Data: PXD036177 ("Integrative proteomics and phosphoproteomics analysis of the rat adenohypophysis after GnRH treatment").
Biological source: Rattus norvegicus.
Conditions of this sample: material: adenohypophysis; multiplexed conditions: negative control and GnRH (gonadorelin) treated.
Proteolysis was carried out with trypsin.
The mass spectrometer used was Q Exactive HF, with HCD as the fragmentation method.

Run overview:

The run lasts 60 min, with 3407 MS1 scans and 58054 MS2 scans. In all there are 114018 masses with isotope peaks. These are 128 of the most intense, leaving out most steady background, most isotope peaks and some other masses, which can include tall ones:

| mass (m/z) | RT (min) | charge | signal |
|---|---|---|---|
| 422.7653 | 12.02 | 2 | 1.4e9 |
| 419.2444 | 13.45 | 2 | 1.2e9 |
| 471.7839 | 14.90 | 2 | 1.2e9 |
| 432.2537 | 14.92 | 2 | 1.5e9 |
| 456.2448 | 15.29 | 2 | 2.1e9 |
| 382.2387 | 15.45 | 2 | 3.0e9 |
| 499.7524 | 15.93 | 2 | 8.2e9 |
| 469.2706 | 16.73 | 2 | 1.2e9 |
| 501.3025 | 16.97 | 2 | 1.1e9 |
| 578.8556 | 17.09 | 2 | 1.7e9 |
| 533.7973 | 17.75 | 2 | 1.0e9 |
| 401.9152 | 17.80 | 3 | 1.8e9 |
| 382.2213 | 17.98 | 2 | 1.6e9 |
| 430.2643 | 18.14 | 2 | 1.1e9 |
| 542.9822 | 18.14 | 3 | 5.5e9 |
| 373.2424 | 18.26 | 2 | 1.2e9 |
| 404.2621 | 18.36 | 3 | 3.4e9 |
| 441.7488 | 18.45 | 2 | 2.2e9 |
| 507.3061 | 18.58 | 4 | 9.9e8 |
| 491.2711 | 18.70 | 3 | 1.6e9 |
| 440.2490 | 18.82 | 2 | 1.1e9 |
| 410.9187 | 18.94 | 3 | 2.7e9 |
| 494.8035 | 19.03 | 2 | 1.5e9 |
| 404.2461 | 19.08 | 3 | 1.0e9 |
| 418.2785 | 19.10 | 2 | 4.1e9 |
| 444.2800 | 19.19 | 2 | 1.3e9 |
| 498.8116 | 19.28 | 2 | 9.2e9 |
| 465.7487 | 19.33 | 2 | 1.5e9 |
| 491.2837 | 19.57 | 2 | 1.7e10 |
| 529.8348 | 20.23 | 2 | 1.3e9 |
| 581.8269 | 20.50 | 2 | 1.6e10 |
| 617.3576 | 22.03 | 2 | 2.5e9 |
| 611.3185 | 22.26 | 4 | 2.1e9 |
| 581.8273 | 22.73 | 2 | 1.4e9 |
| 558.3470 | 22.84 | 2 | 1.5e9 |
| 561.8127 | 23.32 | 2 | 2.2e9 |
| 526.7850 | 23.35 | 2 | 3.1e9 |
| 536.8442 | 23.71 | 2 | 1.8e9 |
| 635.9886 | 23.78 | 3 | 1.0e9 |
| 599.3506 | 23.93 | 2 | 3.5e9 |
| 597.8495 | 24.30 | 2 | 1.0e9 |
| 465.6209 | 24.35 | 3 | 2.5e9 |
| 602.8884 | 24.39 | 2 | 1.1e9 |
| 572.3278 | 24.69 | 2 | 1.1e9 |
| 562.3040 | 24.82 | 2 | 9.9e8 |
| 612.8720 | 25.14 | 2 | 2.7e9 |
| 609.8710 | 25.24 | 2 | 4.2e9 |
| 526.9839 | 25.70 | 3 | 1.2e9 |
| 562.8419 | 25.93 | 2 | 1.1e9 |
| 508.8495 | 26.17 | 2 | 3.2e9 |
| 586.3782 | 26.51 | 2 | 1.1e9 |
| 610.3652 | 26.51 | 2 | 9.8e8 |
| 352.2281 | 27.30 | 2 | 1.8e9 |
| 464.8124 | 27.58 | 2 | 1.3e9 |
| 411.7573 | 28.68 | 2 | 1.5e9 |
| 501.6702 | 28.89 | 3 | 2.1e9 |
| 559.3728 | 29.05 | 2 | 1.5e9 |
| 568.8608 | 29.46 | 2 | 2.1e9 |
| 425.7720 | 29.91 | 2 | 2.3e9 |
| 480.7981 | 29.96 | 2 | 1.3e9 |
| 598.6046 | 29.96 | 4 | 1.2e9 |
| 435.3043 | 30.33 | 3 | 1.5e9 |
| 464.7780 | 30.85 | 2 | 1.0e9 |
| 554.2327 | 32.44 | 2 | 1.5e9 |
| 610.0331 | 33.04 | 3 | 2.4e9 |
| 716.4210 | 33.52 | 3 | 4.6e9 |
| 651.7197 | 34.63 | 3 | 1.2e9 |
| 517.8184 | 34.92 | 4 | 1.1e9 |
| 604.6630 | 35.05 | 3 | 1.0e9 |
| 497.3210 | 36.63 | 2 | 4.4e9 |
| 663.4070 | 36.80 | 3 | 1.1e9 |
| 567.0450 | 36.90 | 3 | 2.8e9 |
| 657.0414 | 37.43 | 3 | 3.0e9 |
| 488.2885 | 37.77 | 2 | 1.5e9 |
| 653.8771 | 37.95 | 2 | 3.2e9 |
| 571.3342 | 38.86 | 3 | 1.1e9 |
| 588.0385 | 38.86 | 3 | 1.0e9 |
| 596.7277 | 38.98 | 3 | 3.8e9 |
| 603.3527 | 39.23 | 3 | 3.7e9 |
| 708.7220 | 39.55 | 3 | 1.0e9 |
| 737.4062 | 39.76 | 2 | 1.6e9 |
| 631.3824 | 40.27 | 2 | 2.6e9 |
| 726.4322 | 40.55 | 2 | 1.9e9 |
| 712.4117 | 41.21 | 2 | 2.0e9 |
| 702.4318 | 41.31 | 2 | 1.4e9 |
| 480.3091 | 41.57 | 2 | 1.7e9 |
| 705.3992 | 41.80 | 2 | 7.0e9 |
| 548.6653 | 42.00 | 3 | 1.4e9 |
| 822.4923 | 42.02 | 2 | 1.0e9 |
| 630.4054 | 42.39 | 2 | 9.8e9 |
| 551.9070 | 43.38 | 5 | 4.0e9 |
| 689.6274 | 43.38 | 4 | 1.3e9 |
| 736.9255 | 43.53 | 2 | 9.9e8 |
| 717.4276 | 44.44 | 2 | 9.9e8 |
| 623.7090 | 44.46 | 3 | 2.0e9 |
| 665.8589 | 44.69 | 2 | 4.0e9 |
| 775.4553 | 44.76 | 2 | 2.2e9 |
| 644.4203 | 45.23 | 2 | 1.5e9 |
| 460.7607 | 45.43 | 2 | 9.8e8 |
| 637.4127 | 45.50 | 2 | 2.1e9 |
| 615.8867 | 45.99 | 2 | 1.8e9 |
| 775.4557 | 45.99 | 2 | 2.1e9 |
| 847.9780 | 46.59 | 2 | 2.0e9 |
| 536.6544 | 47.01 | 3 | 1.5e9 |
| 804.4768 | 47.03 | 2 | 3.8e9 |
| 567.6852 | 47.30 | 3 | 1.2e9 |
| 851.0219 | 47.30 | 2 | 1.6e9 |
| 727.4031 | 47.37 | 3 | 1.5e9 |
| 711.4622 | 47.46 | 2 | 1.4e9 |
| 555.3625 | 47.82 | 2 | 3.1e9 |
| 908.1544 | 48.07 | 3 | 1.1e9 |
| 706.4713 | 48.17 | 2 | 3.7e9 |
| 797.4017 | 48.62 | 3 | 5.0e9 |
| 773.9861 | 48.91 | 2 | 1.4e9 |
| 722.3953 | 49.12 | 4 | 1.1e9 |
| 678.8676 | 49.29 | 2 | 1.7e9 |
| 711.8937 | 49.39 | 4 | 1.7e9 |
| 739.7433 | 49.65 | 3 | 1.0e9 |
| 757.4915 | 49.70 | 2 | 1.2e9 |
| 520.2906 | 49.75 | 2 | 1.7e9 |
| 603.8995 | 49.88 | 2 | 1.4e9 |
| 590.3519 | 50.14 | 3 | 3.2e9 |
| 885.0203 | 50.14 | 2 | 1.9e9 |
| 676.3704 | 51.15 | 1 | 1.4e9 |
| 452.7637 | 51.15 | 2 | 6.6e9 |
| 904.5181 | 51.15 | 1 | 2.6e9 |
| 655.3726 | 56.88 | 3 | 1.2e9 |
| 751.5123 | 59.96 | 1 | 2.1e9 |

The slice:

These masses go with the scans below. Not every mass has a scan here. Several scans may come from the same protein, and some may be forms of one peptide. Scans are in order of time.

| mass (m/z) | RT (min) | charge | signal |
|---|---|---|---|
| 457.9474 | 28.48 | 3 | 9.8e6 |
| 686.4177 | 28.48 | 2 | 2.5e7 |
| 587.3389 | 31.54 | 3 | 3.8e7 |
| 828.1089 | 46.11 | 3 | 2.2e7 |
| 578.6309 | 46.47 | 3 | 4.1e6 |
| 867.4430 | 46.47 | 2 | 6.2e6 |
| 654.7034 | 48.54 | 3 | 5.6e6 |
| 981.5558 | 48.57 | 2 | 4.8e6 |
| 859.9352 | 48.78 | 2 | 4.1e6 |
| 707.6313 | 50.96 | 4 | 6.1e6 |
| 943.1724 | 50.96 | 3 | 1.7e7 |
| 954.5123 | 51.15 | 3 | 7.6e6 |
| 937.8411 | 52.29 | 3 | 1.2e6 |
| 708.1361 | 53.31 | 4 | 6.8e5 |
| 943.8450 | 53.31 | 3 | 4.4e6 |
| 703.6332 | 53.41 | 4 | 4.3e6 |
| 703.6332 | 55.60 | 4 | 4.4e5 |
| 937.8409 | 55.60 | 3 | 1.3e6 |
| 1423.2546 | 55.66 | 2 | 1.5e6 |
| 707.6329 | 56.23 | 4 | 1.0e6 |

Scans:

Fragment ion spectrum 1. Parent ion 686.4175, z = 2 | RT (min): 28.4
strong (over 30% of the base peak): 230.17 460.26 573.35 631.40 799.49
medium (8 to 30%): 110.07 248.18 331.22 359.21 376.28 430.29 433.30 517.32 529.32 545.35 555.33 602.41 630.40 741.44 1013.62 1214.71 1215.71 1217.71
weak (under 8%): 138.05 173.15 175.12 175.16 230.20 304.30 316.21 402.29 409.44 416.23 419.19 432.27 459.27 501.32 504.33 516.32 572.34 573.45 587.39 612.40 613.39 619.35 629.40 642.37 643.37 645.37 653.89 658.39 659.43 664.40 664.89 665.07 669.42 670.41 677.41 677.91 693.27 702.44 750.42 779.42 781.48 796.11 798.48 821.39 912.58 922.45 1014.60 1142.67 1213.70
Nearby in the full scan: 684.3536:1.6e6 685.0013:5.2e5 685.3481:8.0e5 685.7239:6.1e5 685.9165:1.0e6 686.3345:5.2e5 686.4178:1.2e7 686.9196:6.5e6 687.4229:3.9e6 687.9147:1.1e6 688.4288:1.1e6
Best hit: [+229.1629]-ETIPAPTGK[+229.1629]
Certainty: 0.99
Source protein: Somatotropin (Gh1, P01244)
Peak identities:
799.49: y6
573.35: b3
460.26: b2
631.40: y4
230.17: whole tag
359.21: b1
517.32: y3-17
545.35: a3
331.22: a1
741.44: b5
555.33: b3-18
433.30: y2
376.28: y1
1013.62: y8
702.44: y5
912.58: y7
677.91: p-17^2
677.41: p-18^2
316.21: y4^2
432.27: a2
613.39: y4-18
781.48: y6-18

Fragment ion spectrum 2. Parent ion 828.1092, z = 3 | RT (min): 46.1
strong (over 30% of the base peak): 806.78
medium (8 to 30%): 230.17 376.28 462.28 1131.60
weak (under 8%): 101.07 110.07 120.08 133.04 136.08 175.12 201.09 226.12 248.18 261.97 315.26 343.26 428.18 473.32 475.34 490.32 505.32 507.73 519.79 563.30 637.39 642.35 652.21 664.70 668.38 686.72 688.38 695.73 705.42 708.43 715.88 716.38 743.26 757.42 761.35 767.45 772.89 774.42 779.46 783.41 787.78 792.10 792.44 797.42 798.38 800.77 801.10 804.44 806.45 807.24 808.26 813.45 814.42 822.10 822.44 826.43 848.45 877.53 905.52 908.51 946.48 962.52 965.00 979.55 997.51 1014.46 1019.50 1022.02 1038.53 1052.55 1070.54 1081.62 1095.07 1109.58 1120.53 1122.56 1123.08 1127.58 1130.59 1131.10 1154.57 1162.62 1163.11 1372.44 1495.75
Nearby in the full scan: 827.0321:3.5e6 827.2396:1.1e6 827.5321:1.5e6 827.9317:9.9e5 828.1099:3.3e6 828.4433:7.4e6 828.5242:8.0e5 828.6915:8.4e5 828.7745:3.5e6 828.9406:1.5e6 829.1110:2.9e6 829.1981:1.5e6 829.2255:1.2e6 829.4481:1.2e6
Best hit: [+229.1629]-IFTNSLM[+15.9949]FGTSDRVYEK[+229.1629]
Certainty: 0.99
Source protein: Somatotropin (Gh1, P01244)
Peak identities:
806.78: p-64^3
230.17: whole tag
376.28: y1
462.28: y5^2
343.26: b1
490.32: b2
1038.53: y16-64^2
315.26: a1
120.08: imm. F
822.44: p-17^3
792.44: b5
668.38: y3
1070.54: y16^2
822.10: p-18^3
905.52: b6
767.45: y4
136.08: imm. Y
563.30: y7^2
505.32: y2
705.42: b4
642.35: y9^2
716.38: y10^2 13C
1052.55: b7
519.79: y6^2
688.38: b4-17
715.88: y10^2
946.48: y14^2
774.42: b5-18

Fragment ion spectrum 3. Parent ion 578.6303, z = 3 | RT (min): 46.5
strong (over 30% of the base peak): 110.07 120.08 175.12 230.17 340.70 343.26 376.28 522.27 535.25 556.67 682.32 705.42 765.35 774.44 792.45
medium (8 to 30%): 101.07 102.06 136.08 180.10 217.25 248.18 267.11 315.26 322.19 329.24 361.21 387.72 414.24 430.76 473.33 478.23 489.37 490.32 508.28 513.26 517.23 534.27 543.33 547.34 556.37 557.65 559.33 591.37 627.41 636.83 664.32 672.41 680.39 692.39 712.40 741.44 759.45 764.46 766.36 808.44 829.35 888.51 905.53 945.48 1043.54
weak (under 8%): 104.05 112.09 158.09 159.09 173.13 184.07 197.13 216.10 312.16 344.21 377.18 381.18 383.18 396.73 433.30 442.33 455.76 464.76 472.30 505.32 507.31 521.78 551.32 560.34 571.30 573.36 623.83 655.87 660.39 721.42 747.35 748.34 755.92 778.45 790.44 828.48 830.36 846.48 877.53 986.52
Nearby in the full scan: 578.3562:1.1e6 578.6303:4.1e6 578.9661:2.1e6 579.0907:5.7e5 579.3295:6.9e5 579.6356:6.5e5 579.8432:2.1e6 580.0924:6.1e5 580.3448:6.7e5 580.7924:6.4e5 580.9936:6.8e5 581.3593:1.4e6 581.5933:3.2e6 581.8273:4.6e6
Relative to scan 2, the neutral mass is about 748.44 Da lighter. Recurring here: scan 2's b1, b2, b4, b5 and b6.
Best hit: [+229.1629]-IFTNSLM[+15.9949]FGTSDR
Certainty: 0.99
Source protein: Somatotropin (Gh1, P01244)
Peak identities:
120.08: imm. F
682.32: y6
230.17: whole tag
792.45: b5
535.25: y5
175.12: y1
705.42: b4
774.44: b5-18
343.26: b1
490.32: b2
829.35: y7
591.37: b3
888.51: b6-17
517.23: y5-18
905.53: b6
478.23: y4
315.26: a1
573.36: b3-18
158.09: y1-17
104.05: imm. M
377.18: y3
877.53: a6
112.09: imm. R-17

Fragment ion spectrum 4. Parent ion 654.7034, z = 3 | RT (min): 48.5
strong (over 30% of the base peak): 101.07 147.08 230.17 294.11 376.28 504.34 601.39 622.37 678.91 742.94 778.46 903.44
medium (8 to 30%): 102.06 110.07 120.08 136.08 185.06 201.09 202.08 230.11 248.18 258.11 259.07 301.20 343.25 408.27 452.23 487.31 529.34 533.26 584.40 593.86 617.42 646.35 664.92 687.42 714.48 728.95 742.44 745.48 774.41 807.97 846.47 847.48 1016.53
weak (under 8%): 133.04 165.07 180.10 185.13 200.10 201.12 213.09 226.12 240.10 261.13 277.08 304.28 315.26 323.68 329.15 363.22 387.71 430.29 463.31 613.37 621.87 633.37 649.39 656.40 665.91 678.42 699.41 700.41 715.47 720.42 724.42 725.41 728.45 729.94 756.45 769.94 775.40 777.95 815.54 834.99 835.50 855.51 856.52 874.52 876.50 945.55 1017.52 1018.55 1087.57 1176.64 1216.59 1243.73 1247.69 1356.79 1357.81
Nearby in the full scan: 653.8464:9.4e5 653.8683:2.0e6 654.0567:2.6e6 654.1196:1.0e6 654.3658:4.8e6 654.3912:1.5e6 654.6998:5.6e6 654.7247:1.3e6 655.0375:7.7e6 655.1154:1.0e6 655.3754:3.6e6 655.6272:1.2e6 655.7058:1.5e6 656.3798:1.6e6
Best hit: [+229.1629]-LK[+229.1629]DLEEGIQALM[+15.9949]Q
Certainty: 0.95
Source protein: Somatotropin (Gh1, P01244)
Peak identities:
742.94: b9^2
622.37: b7^2
778.46: b10^2
678.91: b8^2
294.11: y2
147.08: y1
101.07: imm. Q
230.17: whole tag
230.11: y2-64
408.27: b3^2
593.86: b6^2
343.25: b1
529.34: b5^2
102.06: imm. E
835.50: b11^2 13C
1243.73: b7
834.99: b11^2
769.94: b10-17^2
633.37: p-64^3
815.54: b3
315.26: a1
613.37: b7-18^2
277.08: y2-17
Apparently also in the isolation window: [+229.1629]-DMGIQELAEQLQK[+229.1629], 3+, precursor 654.36. Ions: y1 376.28, y2 504.34, b3 533.26, y3 617.42, b4 646.35, y4 745.48, b5 774.41, y5 874.52, b6 903.44, y6 945.55, b7 1016.53, b8 1087.57

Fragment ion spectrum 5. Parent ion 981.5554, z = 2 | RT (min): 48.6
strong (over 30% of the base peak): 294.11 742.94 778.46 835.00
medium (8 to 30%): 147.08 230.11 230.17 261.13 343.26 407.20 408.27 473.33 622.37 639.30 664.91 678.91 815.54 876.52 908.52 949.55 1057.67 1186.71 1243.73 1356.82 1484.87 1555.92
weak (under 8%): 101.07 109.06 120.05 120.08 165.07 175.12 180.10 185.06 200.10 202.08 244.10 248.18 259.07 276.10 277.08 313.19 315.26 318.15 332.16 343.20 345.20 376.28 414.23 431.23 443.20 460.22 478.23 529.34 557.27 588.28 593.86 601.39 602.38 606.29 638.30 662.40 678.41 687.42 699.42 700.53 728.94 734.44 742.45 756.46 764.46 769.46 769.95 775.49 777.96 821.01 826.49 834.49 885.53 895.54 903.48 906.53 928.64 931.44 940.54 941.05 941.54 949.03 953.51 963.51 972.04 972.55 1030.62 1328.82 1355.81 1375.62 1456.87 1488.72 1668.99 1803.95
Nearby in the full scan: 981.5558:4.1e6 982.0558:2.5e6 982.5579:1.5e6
The same neutral mass as scan 4, in a different charge state and at about the same time. The peaks in common include scan 4's b7, b7^2, b8^2, b9^2, b10^2, b11^2, y1 and y2.
Best hit: [+229.1629]-LK[+229.1629]DLEEGIQALM[+15.9949]Q
Certainty: 0.99
Source protein: Somatotropin (Gh1, P01244)
Peak identities:
778.46: b10^2
742.94: b9^2
294.11: y2
835.00: b11^2
678.91: b8^2
230.17: whole tag
949.55: p-64^2
343.26: b1
1484.87: b9
1356.82: b8
622.37: b7^2
815.54: b3
1555.92: b10
230.11: y2-64
1243.73: b7
407.20: y3
908.52: b12^2
1186.71: b6
261.13: int. LM[+15.9949]
1057.67: b5
147.08: y1
1668.99: b11
1328.82: a8
315.26: a1
972.55: p-18^2
769.95: b10-17^2
593.86: b6^2
332.16: int. ALM[+15.9949]
826.49: b11-17^2
101.07: imm. Q
769.46: b10-18^2
313.19: int. IQA
478.23: y4
343.20: y3-64
276.10: y2-18
277.08: y2-17
606.29: y5
414.23: y4-64
200.10: int. QA
460.22: y4-18

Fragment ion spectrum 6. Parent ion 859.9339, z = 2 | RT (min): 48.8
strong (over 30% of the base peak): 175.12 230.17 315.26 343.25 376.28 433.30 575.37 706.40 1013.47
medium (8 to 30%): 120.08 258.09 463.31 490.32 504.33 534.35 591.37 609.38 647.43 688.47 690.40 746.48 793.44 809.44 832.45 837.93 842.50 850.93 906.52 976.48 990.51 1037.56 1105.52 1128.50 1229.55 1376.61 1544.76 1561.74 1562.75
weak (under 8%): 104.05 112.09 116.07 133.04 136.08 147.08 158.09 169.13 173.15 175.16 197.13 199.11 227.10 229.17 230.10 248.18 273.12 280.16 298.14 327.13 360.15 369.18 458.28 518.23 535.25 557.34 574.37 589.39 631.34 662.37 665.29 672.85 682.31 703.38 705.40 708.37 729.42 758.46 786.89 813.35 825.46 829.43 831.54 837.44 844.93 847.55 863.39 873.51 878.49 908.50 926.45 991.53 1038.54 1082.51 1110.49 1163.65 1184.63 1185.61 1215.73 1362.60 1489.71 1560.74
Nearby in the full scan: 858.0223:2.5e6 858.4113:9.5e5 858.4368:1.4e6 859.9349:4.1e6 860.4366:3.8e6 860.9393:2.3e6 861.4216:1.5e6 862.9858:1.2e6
Relative to scan 3, the neutral mass is about 15.02 Da lighter. Shared peaks include that scan's b1, b2, b3, y1, y5 and y6.
Best hit: [+229.1629]-IFTN[+0.9840]SLMFGTSDR
Certainty: 0.99
Source protein: Somatotropin (Gh1, P01244)
Peak identities:
230.17: whole tag
1013.47: y9
706.40: b4
343.25: b1
175.12: y1
315.26: a1
1376.61: y12
490.32: b2
850.93: p-18^2
1128.50: y10
591.37: b3
120.08: imm. F
1037.56: b7
1229.55: y11
906.52: b6
1544.76: b12
793.44: b5
535.25: y5
1184.63: b8
360.15: y3-17
682.31: y6
104.05: imm. M
112.09: imm. R-17
158.09: y1-17
926.45: y8
273.12: y2-17
1110.49: y10-18
665.29: y6-17
813.35: y7

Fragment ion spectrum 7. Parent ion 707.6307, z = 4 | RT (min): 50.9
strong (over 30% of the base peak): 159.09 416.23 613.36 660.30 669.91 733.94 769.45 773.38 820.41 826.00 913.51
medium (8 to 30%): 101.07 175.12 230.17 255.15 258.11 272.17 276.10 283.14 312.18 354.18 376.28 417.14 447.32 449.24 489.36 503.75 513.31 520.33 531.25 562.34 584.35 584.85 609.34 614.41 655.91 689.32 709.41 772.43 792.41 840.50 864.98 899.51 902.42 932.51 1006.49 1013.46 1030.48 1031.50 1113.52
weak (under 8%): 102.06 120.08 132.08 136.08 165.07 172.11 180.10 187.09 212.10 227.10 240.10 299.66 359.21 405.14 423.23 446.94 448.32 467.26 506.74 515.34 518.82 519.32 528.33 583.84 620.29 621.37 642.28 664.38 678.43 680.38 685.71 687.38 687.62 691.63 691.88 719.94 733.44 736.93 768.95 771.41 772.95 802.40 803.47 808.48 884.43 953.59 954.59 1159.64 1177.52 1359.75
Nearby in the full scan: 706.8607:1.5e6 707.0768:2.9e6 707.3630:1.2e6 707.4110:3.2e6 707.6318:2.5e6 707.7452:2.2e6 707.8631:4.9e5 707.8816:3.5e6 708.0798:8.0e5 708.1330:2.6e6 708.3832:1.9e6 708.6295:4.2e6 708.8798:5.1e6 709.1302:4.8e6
Best hit: [+229.1629]-LK[+229.1629]D[-18.0106]LEEGIQALM[+15.9949]QELEDGSPR
Certainty: 0.50
Not ruled out: [+229.1629]-LK[+229.1629]DLE[-18.0106]EGIQALM[+15.9949]QELEDGSPR, probability 0.35; [+229.1629]-LK[+229.1629]DLEE[-18.0106]GIQALM[+15.9949]QELEDGSPR, probability 0.05
These differ only in where the modification sits.
Source protein: Somatotropin (Gh1, P01244)
Peak identities under the best match:
769.45: b10^2
733.94: b9^2
613.36: b7^2
669.91: b8^2
773.38: y7
416.23: y4
826.00: b11^2
660.30: y6
531.25: y5
101.07: imm. Q
1030.48: y9
902.42: y8
272.17: y2
175.12: y1
584.85: b6^2
258.11: int. QE
276.10: int. M[+15.9949]Q
230.17: whole tag
255.15: y2-17
899.51: b12^2
520.33: b5^2
1013.46: y9-17
1113.52: y10-64
1177.52: y10
405.14: int. M[+15.9949]QE
691.88: p-64^4 13C
240.10: int. QE-18
359.21: y3
102.06: imm. E
642.28: y6-18
691.63: p-64^4
506.74: y9-18^2

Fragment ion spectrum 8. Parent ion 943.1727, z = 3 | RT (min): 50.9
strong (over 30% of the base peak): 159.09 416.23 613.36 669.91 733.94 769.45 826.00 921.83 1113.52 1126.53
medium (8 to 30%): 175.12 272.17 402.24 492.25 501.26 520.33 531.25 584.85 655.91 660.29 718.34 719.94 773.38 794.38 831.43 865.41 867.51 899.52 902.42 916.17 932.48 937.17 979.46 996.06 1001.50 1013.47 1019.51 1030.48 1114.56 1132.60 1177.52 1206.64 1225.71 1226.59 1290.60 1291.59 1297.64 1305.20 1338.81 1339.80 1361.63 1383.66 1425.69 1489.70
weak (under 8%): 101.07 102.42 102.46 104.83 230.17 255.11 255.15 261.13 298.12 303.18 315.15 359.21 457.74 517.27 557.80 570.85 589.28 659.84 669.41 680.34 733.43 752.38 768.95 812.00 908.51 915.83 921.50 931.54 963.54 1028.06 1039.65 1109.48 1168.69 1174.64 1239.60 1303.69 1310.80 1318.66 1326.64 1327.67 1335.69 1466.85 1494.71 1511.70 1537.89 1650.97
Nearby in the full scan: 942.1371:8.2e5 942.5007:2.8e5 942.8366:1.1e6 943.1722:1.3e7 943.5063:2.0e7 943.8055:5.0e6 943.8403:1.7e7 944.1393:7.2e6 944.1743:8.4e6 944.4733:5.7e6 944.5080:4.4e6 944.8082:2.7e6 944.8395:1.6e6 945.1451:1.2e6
Best hit: [+229.1629]-LK[+229.1629]D[-18.0106]LEEGIQALM[+15.9949]QELEDGSPR
Certainty: 0.50
Not ruled out: [+229.1629]-LK[+229.1629]DLE[-18.0106]EGIQALM[+15.9949]QELEDGSPR, probability 0.35
These differ only in where the modification sits.
Source protein: Somatotropin (Gh1, P01244)
Peak identities under the best match:
733.94: b9^2
921.83: p-64^3
769.45: b10^2
416.23: y4
669.91: b8^2
826.00: b11^2
613.36: b7^2
1113.52: y10-64
1030.48: y9
773.38: y7
902.42: y8
584.85: b6^2
660.29: y6
531.25: y5
272.17: y2
1177.52: y10
1226.59: y11-64
1338.81: b8
1297.64: y12-64
1361.63: y12
520.33: b5^2
1290.60: y11
899.52: b12^2
937.17: p-18^3
175.12: y1
1225.71: b7
1425.69: y13-64
1206.64: b17^2
1489.70: y13
1028.06: b14^2
230.17: whole tag
1466.85: b9
359.21: y3
1168.69: b6
255.15: y2-17
963.54: b13^2
1537.89: b10
1039.65: b5
101.07: imm. Q
1650.97: b11
261.13: int. LM[+15.9949]

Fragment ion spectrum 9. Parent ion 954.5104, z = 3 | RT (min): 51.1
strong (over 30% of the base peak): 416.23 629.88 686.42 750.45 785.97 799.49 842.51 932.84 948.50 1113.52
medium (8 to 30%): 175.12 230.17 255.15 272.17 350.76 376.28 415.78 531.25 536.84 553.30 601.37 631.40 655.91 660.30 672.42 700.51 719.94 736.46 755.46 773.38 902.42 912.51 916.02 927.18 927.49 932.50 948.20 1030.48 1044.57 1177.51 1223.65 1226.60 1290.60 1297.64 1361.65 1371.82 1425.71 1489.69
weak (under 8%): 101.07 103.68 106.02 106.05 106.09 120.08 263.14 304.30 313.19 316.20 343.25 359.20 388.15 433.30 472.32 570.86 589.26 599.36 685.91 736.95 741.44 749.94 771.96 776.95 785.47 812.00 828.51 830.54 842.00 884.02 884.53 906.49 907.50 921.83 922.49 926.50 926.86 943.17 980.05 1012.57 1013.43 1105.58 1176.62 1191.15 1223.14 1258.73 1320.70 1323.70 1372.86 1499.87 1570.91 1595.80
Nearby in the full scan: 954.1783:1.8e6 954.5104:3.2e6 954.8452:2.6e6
Best hit: [+229.1629]-LK[+229.1629]DLEEGIQALM[+31.9898]QELEDGSPR
Certainty: 0.85
Source protein: Somatotropin (Gh1, P01244)
Peak identities:
416.23: y4
948.50: p-18^3
773.38: y7
1030.48: y9
902.42: y8
531.25: y5
230.17: whole tag
272.17: y2
350.76: b2^2
660.30: y6
700.51: b2
255.15: y2-17
1223.65: b17^2
175.12: y1
343.25: b1
101.07: imm. Q
359.20: y3
313.19: int. IQA

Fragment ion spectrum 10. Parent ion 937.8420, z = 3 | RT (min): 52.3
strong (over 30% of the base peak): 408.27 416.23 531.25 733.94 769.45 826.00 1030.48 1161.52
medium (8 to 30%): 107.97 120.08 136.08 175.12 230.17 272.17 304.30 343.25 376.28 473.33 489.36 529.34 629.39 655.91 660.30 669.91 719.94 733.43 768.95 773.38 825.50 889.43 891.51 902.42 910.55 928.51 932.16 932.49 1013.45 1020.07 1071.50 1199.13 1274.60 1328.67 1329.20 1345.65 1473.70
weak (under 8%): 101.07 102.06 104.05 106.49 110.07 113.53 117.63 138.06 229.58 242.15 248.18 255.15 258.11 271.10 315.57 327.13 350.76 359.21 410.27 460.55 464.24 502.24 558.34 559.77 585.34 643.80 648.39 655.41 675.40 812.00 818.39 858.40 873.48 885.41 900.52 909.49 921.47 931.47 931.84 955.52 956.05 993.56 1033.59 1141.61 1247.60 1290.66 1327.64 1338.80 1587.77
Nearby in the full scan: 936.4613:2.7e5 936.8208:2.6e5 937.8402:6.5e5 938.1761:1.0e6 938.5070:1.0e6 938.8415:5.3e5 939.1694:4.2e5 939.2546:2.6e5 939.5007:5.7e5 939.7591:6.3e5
Relative to scan 9, this peptide measures about 50.01 Da lighter. Shared peaks include scan 9's y2, y3, y4, y5, y6, y7, y8 and y9.
Best hit: [+229.1629]-LK[+229.1629]DLEE[-18.0106]GIQALMQELEDGSPR
Certainty: 0.80
Source protein: Somatotropin (Gh1, P01244), if the peptide is right
Peak identities:
769.45: b10^2
733.94: b9^2
416.23: y4
1161.52: y10
826.00: b11^2
531.25: y5
1030.48: y9
408.27: b3^2
669.91: b8^2
230.17: whole tag
773.38: y7
932.49: p-17^3 13C
902.42: y8
1274.60: y11
660.30: y6
529.34: b5^2
1345.65: y12
1013.45: y9-17
891.51: b12^2
1020.07: b14^2
175.12: y1
272.17: y2
932.16: p-17^3
343.25: b1
1473.70: y13
101.07: imm. Q
255.15: y2-17
1327.64: y12-18
1338.80: b8
931.84: p-18^3
242.15: int. IQ
359.21: y3
502.24: int. LMQE
350.76: b2^2
258.11: int. QE
102.06: imm. E
104.05: imm. M

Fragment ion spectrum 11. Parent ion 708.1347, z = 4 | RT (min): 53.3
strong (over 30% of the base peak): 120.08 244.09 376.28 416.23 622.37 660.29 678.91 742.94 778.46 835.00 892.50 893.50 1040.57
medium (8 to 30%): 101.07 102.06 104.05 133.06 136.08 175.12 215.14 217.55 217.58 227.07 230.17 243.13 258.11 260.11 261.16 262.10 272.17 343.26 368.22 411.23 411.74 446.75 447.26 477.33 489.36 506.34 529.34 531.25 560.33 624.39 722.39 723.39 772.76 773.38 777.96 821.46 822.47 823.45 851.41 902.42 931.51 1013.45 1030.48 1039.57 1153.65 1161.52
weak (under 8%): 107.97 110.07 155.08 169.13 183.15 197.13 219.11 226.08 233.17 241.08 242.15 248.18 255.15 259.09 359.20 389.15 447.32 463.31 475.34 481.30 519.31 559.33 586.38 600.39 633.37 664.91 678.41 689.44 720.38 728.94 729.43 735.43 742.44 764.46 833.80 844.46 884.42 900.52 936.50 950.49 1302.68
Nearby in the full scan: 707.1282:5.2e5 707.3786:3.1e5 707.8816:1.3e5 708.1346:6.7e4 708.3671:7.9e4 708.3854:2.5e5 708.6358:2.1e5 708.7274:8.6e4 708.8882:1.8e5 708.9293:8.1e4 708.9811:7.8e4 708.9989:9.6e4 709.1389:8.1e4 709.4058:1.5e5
Relative to scan 9, this peptide measures about 32.00 Da lighter. The peaks in common include that scan's y2, y3, y4, y5, y6, y7, y8 and y9.
Best hit: [+229.1629]-LK[+229.1629]DLEEGIQALMQELEDGSPR
Certainty: 0.99
Source protein: Somatotropin (Gh1, P01244)
Peak identities:
778.46: b10^2
742.94: b9^2
622.37: b7^2
835.00: b11^2
678.91: b8^2
416.23: y4
660.29: y6
773.38: y7
104.05: imm. M
902.42: y8
1030.48: y9
531.25: y5
230.17: whole tag
101.07: imm. Q
1161.52: y10
272.17: y2
1013.45: y9-17
529.34: b5^2
102.06: imm. E
175.12: y1
343.26: b1
586.38: int. K[+229.1629]DL
884.42: y8-18
255.15: y2-17
359.20: y3
389.15: int. MQE
900.52: b12^2

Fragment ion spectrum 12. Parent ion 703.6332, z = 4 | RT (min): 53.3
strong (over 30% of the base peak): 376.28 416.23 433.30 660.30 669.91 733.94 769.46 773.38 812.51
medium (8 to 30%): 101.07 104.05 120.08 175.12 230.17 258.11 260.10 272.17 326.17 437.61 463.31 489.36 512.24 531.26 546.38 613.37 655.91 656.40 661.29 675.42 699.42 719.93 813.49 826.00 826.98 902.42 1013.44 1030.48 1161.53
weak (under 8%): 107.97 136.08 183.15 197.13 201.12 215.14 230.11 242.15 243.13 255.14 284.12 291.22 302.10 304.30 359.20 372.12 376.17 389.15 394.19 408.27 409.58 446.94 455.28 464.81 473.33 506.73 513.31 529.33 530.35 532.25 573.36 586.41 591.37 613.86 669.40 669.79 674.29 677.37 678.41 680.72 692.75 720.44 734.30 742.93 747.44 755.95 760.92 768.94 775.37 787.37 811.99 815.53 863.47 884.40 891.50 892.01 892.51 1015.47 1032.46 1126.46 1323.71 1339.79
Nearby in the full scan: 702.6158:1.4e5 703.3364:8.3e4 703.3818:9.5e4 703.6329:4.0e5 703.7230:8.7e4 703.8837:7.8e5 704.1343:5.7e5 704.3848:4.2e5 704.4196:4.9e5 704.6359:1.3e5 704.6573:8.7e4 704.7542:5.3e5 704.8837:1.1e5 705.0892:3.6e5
Relative to scan 11, this peptide measures about 18.01 Da lighter. Shared peaks include that scan's y3, y4, y5, y6, y7, y8, y9 and y10. Shifted by that mass, divided by the ion's charge: that scan's b7^2 to 613.37, b8^2 to 669.91, b9^2 to 733.94, b10^2 to 769.46, b11^2 to 826.00.
Best hit: [+229.1629]-LK[+229.1629]DLEE[-18.0106]GIQALMQELEDGSPR
Certainty: 0.75
Not ruled out: [+229.1629]-LK[+229.1629]DLE[-18.0106]EGIQALMQELEDGSPR, probability 0.10
These differ only in where the modification sits.
Source protein: Somatotropin (Gh1, P01244)
Peak identities under the best match:
769.46: b10^2
733.94: b9^2
669.91: b8^2
416.23: y4
660.30: y6
773.38: y7
826.00: b11^2
902.42: y8
1030.48: y9
101.07: imm. Q
531.26: y5
1161.53: y10
104.05: imm. M
272.17: y2
613.37: b7^2
1013.44: y9-17
230.17: whole tag
258.11: int. QE
260.10: int. MQ
175.12: y1
506.73: y9-18^2
255.14: y2-17
389.15: int. MQE
243.13: int. LE
529.33: b5^2
884.40: y8-18
892.51: b12^2 13C2
464.81: b4^2
892.01: b12^2 13C
408.27: b3^2
215.14: int. LE-28
359.20: y3
230.11: int. QE-28
815.53: b3
891.50: b12^2
302.10: int. EDG

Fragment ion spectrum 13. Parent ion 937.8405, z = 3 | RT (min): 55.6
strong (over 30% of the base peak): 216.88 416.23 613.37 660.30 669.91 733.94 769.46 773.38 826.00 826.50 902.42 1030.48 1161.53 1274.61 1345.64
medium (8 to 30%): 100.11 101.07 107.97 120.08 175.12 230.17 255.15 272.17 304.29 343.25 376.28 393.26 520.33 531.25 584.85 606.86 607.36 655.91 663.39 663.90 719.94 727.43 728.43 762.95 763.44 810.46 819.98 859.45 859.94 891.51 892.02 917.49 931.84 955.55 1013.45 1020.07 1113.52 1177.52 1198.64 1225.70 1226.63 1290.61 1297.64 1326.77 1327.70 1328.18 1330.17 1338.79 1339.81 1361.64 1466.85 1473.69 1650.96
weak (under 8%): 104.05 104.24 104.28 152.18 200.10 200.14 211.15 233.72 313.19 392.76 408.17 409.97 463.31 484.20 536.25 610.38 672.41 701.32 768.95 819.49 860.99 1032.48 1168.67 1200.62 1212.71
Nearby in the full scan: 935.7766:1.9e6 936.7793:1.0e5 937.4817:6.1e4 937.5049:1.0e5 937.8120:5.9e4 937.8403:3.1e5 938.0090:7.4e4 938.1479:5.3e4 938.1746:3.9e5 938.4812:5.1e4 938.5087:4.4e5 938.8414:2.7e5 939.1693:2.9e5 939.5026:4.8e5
Best hit: [+229.1629]-LK[+229.1629]D[-18.0106]LEEGIQALMQELEDGSPR
Certainty: 0.50
Not ruled out: [+229.1629]-LK[+229.1629]DLE[-18.0106]EGIQALMQELEDGSPR, probability 0.35
These differ only in where the modification sits.
Source protein: Somatotropin (Gh1, P01244)
Peak identities under the best match:
733.94: b9^2
416.23: y4
769.46: b10^2
1161.53: y10
1030.48: y9
826.50: b11^2 13C
613.37: b7^2
669.91: b8^2
826.00: b11^2
773.38: y7
1345.64: y12
902.42: y8
1274.61: y11
660.30: y6
272.17: y2
531.25: y5
584.85: b6^2
1473.69: y13
892.02: b12^2 13C
230.17: whole tag
1338.79: b8
1020.07: b14^2
891.51: b12^2
1013.45: y9-17
255.15: y2-17
931.84: p-18^3
175.12: y1
1225.70: b7
101.07: imm. Q
343.25: b1
955.55: b13^2
1466.85: b9
1226.63: y20-17^2
1198.64: b17^2
1650.96: b11
520.33: b5^2
313.19: int. IQA
104.05: imm. M
200.10: y4-17^2

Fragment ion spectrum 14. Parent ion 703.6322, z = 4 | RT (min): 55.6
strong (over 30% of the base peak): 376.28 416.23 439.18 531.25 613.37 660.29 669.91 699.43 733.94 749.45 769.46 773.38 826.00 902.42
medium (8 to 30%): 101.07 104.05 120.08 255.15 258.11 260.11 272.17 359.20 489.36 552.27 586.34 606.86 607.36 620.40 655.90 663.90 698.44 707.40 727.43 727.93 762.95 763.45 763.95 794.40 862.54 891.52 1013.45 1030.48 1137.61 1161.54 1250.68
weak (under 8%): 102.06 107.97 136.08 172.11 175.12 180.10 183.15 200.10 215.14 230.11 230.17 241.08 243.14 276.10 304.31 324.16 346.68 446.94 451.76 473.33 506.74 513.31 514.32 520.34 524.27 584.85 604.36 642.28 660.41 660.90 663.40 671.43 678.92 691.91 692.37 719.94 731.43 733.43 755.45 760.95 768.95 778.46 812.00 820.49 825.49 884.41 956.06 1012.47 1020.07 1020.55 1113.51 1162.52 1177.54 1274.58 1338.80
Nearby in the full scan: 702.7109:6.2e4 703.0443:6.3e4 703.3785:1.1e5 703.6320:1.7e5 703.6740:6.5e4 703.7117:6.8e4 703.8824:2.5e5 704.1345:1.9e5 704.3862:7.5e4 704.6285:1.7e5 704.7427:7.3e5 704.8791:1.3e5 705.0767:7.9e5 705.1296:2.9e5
Best hit: not identified

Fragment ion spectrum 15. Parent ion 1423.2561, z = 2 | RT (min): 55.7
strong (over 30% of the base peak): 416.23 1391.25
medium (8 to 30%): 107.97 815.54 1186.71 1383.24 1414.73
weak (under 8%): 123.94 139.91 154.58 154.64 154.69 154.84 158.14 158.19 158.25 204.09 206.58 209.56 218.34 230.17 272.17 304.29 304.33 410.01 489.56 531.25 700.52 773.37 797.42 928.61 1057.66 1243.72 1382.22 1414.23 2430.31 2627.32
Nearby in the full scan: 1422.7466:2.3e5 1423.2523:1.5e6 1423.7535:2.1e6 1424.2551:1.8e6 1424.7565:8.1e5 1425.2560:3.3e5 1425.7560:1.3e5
Relative to scan 11, this peptide measures about 15.99 Da heavier. Recurring here: that scan's y2, y4, y5 and y7.
Best hit: [+229.1629]-LK[+229.1629]DLEEGIQALM[+15.9949]QELEDGSPR
Certainty: 0.99
Source protein: Somatotropin (Gh1, P01244)
Peak identities:
1391.25: p-64^2
416.23: y4
815.54: b3
1414.73: p-17^2
1186.71: b6
531.25: y5
230.17: whole tag
2430.31: b17
700.52: b2
1057.66: b5
773.37: y7
928.61: b4
272.17: y2
1243.72: b7

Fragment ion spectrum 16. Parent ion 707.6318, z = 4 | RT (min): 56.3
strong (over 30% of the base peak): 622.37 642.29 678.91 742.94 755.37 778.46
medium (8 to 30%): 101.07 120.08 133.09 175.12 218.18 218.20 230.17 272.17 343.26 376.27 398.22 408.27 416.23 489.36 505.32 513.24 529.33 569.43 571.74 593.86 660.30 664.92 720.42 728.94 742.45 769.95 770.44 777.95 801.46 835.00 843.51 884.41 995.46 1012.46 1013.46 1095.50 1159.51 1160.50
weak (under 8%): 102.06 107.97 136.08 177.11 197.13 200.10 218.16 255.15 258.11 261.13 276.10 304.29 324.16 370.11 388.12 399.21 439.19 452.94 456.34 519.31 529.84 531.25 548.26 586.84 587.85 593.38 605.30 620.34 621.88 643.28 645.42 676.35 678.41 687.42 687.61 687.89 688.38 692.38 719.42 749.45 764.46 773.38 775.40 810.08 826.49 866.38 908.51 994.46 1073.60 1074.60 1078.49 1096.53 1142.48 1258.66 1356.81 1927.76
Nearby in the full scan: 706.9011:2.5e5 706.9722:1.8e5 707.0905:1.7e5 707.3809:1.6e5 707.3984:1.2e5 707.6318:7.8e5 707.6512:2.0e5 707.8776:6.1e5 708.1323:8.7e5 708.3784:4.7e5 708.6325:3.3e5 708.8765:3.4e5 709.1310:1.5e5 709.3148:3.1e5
Best hit: no reliable match

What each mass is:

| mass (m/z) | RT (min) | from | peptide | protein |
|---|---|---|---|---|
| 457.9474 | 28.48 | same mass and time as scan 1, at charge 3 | [+229.1629]-ETIPAPTGK[+229.1629] | Gh1 |
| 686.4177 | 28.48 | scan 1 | [+229.1629]-ETIPAPTGK[+229.1629] | Gh1 |
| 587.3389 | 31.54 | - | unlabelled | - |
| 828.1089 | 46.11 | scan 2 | [+229.1629]-IFTNSLM[+15.9949]FGTSDRVYEK[+229.1629] | Gh1 |
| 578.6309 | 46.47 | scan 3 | [+229.1629]-IFTNSLM[+15.9949]FGTSDR | Gh1 |
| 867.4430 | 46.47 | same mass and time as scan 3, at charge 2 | [+229.1629]-IFTNSLM[+15.9949]FGTSDR | Gh1 |
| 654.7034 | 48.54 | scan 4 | [+229.1629]-LK[+229.1629]DLEEGIQALM[+15.9949]Q | Gh1 |
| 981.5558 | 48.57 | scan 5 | [+229.1629]-LK[+229.1629]DLEEGIQALM[+15.9949]Q | Gh1 |
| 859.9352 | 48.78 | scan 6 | [+229.1629]-IFTN[+0.9840]SLMFGTSDR | Gh1 |
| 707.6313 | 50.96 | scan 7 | [+229.1629]-LK[+229.1629]D[-18.0106]LEEGIQALM[+15.9949]QELEDGSPR (site uncertain) | Gh1 |
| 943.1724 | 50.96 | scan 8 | [+229.1629]-LK[+229.1629]D[-18.0106]LEEGIQALM[+15.9949]QELEDGSPR (site uncertain) | Gh1 |
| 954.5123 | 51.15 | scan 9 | [+229.1629]-LK[+229.1629]DLEEGIQALM[+31.9898]QELEDGSPR | Gh1 |
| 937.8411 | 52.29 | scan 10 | [+229.1629]-LK[+229.1629]DLEE[-18.0106]GIQALMQELEDGSPR (uncertain) | Gh1, if the peptide is right |
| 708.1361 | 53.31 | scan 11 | [+229.1629]-LK[+229.1629]DLEEGIQALMQELEDGSPR | Gh1 |
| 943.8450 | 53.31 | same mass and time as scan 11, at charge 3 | [+229.1629]-LK[+229.1629]DLEEGIQALMQELEDGSPR | Gh1 |
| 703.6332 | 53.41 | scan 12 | [+229.1629]-LK[+229.1629]DLEE[-18.0106]GIQALMQELEDGSPR (site uncertain) | Gh1 |
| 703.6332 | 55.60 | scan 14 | unlabelled | - |
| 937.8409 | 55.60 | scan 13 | [+229.1629]-LK[+229.1629]D[-18.0106]LEEGIQALMQELEDGSPR (site uncertain) | Gh1 |
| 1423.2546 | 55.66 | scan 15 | [+229.1629]-LK[+229.1629]DLEEGIQALM[+15.9949]QELEDGSPR | Gh1 |
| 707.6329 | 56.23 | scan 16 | unlabelled | - |

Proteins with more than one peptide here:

- Scans 1, 2, 3, 4, 5, 6, 7, 8, 9, 11, 12, 13 and 15: 5 peptides of Somatotropin (Gh1, P01244). These scans cover residues 81-89 and 121-158 of its 216 residues. Scan 10 may belong here too.